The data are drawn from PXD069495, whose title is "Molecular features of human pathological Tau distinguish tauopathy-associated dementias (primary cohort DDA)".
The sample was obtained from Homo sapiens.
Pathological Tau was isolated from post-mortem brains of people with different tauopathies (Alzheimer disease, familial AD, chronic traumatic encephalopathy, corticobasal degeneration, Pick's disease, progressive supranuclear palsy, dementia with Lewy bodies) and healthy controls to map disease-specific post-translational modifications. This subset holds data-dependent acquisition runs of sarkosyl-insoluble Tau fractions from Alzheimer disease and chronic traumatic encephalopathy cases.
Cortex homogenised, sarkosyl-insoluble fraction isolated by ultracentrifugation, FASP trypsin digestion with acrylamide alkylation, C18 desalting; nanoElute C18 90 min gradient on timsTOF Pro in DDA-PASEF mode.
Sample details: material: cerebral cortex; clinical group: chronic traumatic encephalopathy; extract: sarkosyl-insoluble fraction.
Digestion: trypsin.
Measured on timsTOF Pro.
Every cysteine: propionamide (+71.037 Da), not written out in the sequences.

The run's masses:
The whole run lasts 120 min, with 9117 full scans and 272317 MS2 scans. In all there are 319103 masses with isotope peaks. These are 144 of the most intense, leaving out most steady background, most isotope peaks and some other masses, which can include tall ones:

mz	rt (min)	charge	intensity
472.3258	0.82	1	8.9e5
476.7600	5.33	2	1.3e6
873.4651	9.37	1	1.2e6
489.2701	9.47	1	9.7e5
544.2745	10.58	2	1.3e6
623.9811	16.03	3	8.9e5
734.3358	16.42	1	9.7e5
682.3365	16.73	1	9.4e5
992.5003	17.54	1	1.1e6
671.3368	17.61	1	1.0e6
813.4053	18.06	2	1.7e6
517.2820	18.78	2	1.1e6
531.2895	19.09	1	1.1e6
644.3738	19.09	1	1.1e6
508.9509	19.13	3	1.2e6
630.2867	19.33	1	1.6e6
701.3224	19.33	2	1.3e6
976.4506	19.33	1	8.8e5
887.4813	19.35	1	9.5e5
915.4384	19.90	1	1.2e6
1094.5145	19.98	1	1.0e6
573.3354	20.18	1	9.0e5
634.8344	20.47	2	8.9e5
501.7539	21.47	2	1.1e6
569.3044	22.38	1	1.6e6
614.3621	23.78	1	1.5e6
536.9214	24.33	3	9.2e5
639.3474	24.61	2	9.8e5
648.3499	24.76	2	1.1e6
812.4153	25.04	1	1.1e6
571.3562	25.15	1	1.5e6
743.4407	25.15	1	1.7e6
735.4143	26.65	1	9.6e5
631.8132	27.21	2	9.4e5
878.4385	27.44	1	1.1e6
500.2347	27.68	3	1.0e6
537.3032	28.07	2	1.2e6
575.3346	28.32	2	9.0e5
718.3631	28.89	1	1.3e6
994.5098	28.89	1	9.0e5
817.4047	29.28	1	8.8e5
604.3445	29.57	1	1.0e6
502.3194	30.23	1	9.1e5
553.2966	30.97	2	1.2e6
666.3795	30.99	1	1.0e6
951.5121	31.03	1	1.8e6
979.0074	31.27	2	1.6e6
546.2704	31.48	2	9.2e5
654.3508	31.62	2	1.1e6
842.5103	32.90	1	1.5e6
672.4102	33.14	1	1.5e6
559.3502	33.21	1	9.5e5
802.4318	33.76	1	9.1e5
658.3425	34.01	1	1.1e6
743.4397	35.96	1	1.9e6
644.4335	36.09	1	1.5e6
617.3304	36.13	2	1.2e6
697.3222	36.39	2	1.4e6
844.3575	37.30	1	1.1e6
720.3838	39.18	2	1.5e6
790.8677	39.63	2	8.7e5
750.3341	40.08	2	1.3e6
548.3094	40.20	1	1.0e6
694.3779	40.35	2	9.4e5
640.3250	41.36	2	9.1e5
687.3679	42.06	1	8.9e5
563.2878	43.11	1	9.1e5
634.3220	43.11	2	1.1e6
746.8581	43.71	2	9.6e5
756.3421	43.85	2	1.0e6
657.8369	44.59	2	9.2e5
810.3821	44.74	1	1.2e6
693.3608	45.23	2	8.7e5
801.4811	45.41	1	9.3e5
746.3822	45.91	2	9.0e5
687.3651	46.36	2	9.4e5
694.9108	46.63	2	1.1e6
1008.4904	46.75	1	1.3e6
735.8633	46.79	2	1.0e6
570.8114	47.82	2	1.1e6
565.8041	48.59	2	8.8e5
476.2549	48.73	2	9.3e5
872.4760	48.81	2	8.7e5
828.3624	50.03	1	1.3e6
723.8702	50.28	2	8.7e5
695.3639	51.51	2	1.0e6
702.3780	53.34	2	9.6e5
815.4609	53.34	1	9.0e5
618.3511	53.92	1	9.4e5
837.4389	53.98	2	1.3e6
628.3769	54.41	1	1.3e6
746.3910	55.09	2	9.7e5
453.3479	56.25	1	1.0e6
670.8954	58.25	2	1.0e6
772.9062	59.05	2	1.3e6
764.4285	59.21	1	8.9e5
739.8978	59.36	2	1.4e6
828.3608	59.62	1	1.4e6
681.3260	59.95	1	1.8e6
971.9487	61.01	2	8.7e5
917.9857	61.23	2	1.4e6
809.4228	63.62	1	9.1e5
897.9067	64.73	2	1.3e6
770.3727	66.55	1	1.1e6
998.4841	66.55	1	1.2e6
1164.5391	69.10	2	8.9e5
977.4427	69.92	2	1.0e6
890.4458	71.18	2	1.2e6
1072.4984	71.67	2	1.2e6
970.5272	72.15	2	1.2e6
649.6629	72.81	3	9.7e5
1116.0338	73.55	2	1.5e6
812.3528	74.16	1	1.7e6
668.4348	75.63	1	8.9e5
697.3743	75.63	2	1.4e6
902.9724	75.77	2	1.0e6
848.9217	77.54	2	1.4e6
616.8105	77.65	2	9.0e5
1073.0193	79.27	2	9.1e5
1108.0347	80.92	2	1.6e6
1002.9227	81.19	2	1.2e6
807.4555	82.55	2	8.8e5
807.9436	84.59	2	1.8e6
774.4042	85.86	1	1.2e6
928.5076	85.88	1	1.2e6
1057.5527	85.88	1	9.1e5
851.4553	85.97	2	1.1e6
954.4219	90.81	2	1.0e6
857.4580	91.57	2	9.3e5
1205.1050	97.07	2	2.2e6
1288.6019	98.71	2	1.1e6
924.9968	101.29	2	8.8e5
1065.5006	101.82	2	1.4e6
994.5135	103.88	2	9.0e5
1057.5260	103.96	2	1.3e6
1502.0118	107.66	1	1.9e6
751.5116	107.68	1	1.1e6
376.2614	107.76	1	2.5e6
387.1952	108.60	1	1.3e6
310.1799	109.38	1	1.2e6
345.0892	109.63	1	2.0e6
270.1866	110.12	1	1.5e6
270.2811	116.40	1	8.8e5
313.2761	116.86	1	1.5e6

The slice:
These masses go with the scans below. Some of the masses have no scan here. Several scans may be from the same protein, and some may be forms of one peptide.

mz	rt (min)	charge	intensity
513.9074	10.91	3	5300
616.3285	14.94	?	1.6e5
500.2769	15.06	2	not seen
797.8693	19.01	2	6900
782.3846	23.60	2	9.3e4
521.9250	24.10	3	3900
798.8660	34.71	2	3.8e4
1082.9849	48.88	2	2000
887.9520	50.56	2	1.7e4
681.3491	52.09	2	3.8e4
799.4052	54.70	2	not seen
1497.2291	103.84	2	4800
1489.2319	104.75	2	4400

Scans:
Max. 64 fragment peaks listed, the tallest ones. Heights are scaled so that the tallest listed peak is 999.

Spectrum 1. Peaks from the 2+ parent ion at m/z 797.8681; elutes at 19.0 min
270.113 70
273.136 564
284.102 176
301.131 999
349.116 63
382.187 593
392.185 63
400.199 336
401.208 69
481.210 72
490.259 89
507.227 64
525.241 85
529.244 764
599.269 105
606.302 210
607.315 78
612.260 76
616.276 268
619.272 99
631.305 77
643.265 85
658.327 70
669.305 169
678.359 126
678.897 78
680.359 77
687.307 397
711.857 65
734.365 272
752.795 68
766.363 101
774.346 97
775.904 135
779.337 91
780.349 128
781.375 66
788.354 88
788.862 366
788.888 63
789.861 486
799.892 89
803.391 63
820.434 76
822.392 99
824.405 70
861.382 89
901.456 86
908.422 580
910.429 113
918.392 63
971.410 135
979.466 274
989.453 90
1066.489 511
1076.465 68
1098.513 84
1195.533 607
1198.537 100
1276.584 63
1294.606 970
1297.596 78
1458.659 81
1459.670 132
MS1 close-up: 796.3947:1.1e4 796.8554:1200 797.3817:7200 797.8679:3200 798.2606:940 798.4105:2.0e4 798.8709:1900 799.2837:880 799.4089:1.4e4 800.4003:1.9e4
Peptide: HYVESASSQSGCLR
Confidence in the match: very strong
Also possible: -
From: N-terminal EF-hand calcium-binding protein 1 (NECAB1, Q8N987)
What each peak is:
y_5 606.302
y_6 734.365
y_8 908.422
y_9 979.466
y_10 1066.489
y_11 1195.533
y_12 1294.606
b_2 301.131
b_3 400.199
b_4 529.244
b_5 616.276
b_6 687.307
b_7 774.346
b_8 861.382
b_10 1076.465
y_7-H2O 803.391
y_10-NH3^2 525.241
y_12-H2O 1276.584
b_3-H2O 382.187
b_6-H2O 669.305
b_9-H2O 971.410
a_2 273.136
precursor-H2O^2 788.862
internal YVE 392.185

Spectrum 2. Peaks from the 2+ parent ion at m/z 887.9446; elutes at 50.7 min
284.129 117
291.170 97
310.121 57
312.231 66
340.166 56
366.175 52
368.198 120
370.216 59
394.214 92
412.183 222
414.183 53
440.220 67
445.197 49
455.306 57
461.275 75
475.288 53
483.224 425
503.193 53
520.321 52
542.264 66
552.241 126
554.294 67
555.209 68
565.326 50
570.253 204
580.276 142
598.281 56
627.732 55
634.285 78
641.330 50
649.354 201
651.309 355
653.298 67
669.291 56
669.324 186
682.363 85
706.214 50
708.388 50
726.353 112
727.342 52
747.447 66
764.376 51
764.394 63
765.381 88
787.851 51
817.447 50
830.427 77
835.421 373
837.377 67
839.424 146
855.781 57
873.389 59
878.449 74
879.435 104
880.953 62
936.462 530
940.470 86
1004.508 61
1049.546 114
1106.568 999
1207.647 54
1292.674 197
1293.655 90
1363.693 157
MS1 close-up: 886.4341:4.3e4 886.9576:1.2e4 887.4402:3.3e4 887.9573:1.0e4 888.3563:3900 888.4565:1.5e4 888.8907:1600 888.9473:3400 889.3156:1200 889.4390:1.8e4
Peptide: DPAQASVGLTADSTGLSGK
Confidence in the match: very strong
Also possible: -
From: Serine/threonine-protein kinase WNK2 (WNK2, Q9Y3S1)
What each peak is:
y_3 291.170
y_5 461.275
y_7 649.354
y_8 764.376
y_9 835.421
y_10 936.462
y_11 1049.546
y_12 1106.568
y_14 1292.674
y_15 1363.693
y_15^2 682.363
y_18^2 830.427
b_3 284.129
b_4 412.183
b_5 483.224
b_6 570.253
b_7 669.324
b_8 726.353
b_9 839.424
b_10 940.470
b_6-H2O 552.241
b_7-H2O 651.309
a_7 641.330
precursor-NH3^2 879.435
internal PAQASV 554.294

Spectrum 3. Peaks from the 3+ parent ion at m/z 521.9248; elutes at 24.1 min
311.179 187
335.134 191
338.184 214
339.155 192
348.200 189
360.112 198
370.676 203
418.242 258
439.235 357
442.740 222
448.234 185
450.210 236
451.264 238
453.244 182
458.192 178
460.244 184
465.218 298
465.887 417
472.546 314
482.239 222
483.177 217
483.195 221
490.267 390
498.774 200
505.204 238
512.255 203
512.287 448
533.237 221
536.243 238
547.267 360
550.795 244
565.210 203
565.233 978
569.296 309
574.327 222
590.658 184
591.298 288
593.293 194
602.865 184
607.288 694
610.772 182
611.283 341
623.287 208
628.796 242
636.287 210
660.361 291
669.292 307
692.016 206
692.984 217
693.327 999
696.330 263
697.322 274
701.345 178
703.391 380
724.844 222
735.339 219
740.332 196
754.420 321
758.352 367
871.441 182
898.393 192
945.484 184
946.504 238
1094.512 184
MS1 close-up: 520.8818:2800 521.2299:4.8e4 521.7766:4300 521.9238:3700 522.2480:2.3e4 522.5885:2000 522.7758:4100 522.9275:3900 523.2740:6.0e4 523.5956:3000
Peptide: LGHYTDAIKDCEK
Confidence in the match: very strong
Also possible: -
From: Small glutamine-rich tetratricopeptide repeat-containing protein beta (SGTB, Q96EQ0)
What each peak is:
y_3 450.210
y_4 565.233
y_5 693.327
y_7^2 439.235
y_9^2 547.267
y_10^2 628.796
y_11^2 697.322
b_7 758.352
b_8 871.441
b_6-H2O 669.292
b_7-H2O 740.332
b_7-H2O^2 370.676
b_11-NH3^2 636.287

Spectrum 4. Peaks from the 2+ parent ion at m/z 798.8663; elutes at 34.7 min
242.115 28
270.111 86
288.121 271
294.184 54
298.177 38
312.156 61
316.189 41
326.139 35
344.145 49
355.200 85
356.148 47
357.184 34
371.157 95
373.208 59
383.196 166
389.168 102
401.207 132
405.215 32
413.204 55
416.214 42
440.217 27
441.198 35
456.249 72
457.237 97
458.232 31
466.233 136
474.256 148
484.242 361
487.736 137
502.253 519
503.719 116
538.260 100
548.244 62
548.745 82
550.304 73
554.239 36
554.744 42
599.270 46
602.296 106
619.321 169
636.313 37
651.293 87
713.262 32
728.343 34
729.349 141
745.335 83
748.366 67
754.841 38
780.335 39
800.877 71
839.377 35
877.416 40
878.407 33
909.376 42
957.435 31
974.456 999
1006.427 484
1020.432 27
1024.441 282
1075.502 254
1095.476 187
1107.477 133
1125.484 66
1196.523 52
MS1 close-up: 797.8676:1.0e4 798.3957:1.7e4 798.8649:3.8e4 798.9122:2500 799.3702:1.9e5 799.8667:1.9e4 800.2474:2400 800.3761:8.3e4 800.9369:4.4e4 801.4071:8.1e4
Peptide: not identified

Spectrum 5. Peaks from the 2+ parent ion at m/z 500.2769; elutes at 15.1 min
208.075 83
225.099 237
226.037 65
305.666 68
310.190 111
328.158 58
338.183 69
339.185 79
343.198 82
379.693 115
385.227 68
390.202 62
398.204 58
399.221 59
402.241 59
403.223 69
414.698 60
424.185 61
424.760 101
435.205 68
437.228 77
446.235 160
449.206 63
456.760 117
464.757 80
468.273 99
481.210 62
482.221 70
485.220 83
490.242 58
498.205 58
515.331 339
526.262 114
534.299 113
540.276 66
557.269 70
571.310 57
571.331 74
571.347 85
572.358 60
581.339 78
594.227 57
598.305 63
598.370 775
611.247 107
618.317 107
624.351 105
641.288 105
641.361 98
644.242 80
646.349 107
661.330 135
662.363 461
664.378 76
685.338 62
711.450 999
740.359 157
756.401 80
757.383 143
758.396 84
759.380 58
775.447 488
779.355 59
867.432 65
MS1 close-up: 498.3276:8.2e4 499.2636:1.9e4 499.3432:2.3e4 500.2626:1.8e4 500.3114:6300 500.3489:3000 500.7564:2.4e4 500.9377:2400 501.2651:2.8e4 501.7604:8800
Peptide: SHIM(+15.99)LVQR
Confidence in the match: very strong
Also possible: -
From: N-terminal EF-hand calcium-binding protein 1 (NECAB1, Q8N987)
What each peak is:
y_3 402.241
y_4 515.331
y_5 662.363
y_6 775.447
y_7^2 456.760
b_2 225.099
b_3 338.183
b_4 485.220
b_5 598.305
y_5-CH4SO 598.370
y_6-CH4SO 711.450
y_7-CH4SO^2 424.760
a_3 310.190
precursor-CH4SO^2 468.273

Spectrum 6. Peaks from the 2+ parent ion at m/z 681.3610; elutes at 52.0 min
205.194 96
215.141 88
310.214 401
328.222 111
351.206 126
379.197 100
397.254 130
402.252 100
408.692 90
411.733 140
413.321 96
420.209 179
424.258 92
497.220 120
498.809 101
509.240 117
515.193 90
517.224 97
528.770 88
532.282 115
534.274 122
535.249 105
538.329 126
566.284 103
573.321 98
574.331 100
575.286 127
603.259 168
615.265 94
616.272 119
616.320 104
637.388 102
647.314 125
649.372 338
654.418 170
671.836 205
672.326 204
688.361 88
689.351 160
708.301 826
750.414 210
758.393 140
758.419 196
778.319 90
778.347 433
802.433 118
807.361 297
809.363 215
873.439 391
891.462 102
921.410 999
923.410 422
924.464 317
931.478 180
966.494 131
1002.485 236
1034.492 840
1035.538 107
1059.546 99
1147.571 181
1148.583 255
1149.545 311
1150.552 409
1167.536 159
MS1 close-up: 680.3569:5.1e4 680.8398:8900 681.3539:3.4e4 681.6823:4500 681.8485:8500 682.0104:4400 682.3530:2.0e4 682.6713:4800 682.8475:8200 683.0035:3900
Peptide: LTILNVCNTGDK
Confidence in the match: very strong
Also possible: -
From: Serine/threonine-protein kinase WNK2 (WNK2, Q9Y3S1)
What each peak is:
y_4 420.209
y_6 708.301
y_7 807.361
y_8 921.410
y_9 1034.492
y_10 1147.571
b_2 215.141
b_3 328.222
b_6 654.418
y_5-NH3 517.224
y_9-NH3^2 509.240
b_3-H2O 310.214
b_5-NH3 538.329
b_6-NH3 637.388
y_10 M+1 1148.583

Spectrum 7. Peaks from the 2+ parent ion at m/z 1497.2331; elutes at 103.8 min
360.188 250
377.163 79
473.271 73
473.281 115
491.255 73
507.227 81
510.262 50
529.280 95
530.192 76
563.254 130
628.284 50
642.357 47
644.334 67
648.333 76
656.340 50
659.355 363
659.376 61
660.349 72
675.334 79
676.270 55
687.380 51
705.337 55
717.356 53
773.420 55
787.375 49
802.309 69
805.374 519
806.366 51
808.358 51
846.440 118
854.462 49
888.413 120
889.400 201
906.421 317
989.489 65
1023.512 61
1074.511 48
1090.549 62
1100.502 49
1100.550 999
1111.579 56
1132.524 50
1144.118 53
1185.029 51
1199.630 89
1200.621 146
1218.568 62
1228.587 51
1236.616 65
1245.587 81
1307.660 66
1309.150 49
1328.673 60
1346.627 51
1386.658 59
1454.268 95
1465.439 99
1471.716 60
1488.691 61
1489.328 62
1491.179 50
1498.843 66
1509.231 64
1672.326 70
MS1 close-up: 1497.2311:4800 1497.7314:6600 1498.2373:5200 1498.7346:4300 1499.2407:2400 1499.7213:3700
Peptide: SNVDFLETPELTSTM(+15.99)LVPASWWILNN
Confidence in the match: strong
Also possible: -
From: N-terminal EF-hand calcium-binding protein 1 (NECAB1, Q8N987)
What each peak is:
y_3 360.188
y_4 473.271
y_5 659.355
y_9 1100.550
y_10 1199.630
b_5 563.254
b_7 805.374
b_8 906.421
b_10 1132.524
b_11 1245.587
b_12 1346.627
b_7-H2O 787.375
b_8-H2O 888.413
b_8-NH3 889.400
b_11-NH3 1228.587
precursor-NH3^2 1488.691
internal PASWW 628.284

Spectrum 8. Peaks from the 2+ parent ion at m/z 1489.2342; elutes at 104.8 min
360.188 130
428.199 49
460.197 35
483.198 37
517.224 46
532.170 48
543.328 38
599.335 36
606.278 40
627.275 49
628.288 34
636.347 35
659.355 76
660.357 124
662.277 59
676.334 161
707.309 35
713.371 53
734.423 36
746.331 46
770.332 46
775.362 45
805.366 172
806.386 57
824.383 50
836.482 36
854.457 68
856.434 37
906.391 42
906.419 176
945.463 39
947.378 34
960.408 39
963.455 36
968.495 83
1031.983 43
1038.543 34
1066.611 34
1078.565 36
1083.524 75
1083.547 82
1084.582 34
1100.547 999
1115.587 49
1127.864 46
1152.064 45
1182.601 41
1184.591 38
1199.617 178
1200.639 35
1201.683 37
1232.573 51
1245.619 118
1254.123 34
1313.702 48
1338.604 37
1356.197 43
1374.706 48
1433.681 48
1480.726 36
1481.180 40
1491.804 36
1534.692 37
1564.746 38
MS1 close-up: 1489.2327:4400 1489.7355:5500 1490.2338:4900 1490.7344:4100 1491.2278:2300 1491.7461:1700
Compared with scan 7, the neutral mass is about 16.00 Da lighter. The peaks in common include scan 7's b_7, b_8, y_3, y_5, y_9 and y_10.
Peptide: SNVDFLETPELTSTMLVPASWWILNN
Confidence in the match: strong
Also possible: -
From: N-terminal EF-hand calcium-binding protein 1 (NECAB1, Q8N987)
What each peak is:
y_3 360.188
y_5 659.355
y_9 1100.547
y_10 1199.617
b_6 676.334
b_7 805.366
b_8 906.419
b_11 1245.619
b_13 1433.681
y_9-NH3 1083.524
y_10-NH3 1182.601
precursor-NH3^2 1480.726
internal SWW 460.197
internal WWIL 599.335
internal PASWW 628.288

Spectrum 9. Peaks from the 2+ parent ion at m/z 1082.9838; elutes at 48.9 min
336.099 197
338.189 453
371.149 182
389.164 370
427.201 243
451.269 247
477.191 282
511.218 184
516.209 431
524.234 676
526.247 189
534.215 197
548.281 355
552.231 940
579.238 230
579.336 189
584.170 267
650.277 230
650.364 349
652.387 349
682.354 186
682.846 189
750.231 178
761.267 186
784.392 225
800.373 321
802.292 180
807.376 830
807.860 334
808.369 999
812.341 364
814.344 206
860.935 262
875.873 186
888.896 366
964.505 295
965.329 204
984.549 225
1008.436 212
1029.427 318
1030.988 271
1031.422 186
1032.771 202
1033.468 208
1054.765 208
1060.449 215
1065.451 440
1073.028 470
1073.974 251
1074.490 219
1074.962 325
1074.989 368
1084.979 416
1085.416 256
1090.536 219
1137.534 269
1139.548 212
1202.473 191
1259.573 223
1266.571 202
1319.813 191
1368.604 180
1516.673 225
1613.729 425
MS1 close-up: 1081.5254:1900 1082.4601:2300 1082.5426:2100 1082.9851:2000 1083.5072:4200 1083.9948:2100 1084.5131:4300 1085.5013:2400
Peptide: ATSEYPYSECQNAAQIYR
Confidence in the match: very strong
Also possible: -
From: Serine/threonine-protein kinase WNK2 (WNK2, Q9Y3S1) (or a close relative)
What each peak is:
y_2 338.189
y_3 451.269
y_4 579.336
y_5 650.364
y_9 1137.534
y_10 1266.571
y_12 1516.673
y_13 1613.729
y_13^2 807.376
y_14^2 888.896
b_4 389.164
b_5 552.231
b_7 812.341
b_10 1202.473
b_5-H2O 534.215
a_5 524.234
precursor-H2O^2 1073.974
precursor-NH3^2 1074.490
internal YPYS 511.218
precursor-NH3^2 M+1 1074.989

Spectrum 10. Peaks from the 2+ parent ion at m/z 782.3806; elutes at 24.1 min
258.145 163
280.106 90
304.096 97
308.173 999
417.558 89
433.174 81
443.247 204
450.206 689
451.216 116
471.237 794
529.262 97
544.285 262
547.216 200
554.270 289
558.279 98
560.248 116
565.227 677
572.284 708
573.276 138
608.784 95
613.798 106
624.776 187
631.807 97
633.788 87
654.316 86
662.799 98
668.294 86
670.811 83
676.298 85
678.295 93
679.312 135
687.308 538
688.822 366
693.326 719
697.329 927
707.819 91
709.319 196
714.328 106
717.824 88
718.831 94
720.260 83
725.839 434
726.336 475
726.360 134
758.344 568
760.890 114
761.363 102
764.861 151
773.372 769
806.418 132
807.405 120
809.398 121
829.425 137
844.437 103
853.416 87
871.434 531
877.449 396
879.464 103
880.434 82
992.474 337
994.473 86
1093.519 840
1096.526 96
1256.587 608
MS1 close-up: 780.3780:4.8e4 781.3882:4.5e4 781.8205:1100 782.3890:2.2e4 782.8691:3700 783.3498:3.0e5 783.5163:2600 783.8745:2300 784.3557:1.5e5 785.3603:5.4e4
The same neutral mass as scan 3, in a different charge state and at about the same time. Shared peaks include that scan's b_7, b_8, y_3, y_4, y_5 and y_11^2.
Peptide: LGHYTDAIKDCEK
Confidence in the match: very strong
Also possible: -
From: Small glutamine-rich tetratricopeptide repeat-containing protein beta (SGTB, Q96EQ0)
What each peak is:
y_3 450.206
y_4 565.227
y_5 693.326
y_6 806.418
y_7 877.449
y_8 992.474
y_9 1093.519
y_10 1256.587
y_11^2 697.329
y_12^2 725.839
b_3 308.173
b_4 471.237
b_5 572.284
b_6 687.308
b_7 758.344
b_8 871.434
b_12^2 709.319
y_2-H2O 258.145
y_3-NH3 433.174
y_4-H2O 547.216
y_5-NH3 676.298
y_11-NH3^2 688.822
b_5-H2O 554.270
b_8-H2O 853.416
precursor-H2O^2 773.372
internal CE 304.096
y_12^2 M+1 726.336

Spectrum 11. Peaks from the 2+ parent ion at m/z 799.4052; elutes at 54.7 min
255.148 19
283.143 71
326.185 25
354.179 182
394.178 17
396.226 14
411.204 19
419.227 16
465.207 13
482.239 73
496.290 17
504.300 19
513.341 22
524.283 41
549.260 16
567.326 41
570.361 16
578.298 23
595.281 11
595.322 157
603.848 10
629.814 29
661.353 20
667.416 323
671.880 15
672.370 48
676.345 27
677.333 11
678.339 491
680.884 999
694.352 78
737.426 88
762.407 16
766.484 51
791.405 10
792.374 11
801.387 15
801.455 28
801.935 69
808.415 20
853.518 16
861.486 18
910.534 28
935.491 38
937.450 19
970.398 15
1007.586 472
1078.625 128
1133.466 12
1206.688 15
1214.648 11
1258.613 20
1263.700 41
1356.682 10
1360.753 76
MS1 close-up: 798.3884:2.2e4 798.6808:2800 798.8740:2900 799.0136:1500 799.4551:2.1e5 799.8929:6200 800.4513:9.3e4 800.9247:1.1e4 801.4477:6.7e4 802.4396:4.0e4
Peptide: LEPPEEEIIEGNTK
Confidence in the match: strong
Also possible: -
From: N-terminal EF-hand calcium-binding protein 1 (NECAB1, Q8N987)
What each peak is:
y_4 419.227
y_6 661.353
y_11 1258.613
y_11^2 629.814
y_12^2 678.339
b_8 937.450

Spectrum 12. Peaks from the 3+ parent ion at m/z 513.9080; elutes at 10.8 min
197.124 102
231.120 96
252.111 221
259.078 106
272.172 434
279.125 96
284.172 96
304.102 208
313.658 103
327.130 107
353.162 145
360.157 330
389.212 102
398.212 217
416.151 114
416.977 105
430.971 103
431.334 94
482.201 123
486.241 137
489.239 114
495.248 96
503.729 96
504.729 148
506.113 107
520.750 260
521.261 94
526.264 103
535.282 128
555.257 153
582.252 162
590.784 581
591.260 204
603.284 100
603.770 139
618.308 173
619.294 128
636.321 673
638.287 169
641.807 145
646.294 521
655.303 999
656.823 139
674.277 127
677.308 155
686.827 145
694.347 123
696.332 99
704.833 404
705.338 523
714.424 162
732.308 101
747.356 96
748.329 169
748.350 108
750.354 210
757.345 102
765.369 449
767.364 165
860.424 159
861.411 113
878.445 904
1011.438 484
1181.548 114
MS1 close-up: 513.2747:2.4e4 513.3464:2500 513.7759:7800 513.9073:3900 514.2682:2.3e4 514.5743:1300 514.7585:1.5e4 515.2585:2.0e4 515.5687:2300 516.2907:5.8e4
Peptide: MVECQLETHNHK
Confidence in the match: very strong
Also possible: -
From: Serine/threonine-protein kinase WNK2 (WNK2, Q9Y3S1)
What each peak is:
y_2 284.172
y_3 398.212
y_4 535.282
y_5 636.321
y_6 765.369
y_7 878.445
y_9^2 590.784
y_10^2 655.303
y_11^2 704.833
b_2 231.120
b_3 360.157
y_5-H2O 618.308
y_5-NH3 619.294
y_6-H2O 747.356
y_6-NH3 748.329
y_7-H2O 860.424
y_7-NH3 861.411
y_8-NH3^2 495.248
y_10-H2O^2 646.294
y_11-NH3^2 696.332
b_6-H2O 757.345
internal HN 252.111
internal ETHN 482.201
y_11^2 M+1 705.338

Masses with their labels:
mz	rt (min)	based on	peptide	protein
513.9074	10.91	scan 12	MVECQLETHNHK	WNK2
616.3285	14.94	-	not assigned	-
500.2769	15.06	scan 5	SHIM(+15.99)LVQR	NECAB1
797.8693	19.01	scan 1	HYVESASSQSGCLR	NECAB1
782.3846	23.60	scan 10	LGHYTDAIKDCEK	SGTB
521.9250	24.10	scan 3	LGHYTDAIKDCEK	SGTB
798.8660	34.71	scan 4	not assigned	-
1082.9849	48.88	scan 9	ATSEYPYSECQNAAQIYR	WNK2 (or a close relative)
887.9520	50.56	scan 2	DPAQASVGLTADSTGLSGK	WNK2
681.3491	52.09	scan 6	LTILNVCNTGDK	WNK2
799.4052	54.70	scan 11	LEPPEEEIIEGNTK	NECAB1
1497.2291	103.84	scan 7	SNVDFLETPELTSTM(+15.99)LVPASWWILNN	NECAB1
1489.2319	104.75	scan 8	SNVDFLETPELTSTMLVPASWWILNN	NECAB1

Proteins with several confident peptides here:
- Scans 1, 5, 7, 8 and 11: 4 peptides of N-terminal EF-hand calcium-binding protein 1 (NECAB1, Q8N987). These scans cover residues 235-256, 274-287 and 326-351 of its 351 residues.
- Scans 2, 6, 9 and 12: 4 peptides of Serine/threonine-protein kinase WNK2 (WNK2, Q9Y3S1). These scans cover residues 390-407, 1189-1212 and 2025-2043 of its 2297 residues. 1 of the peptides could also come from a close relative.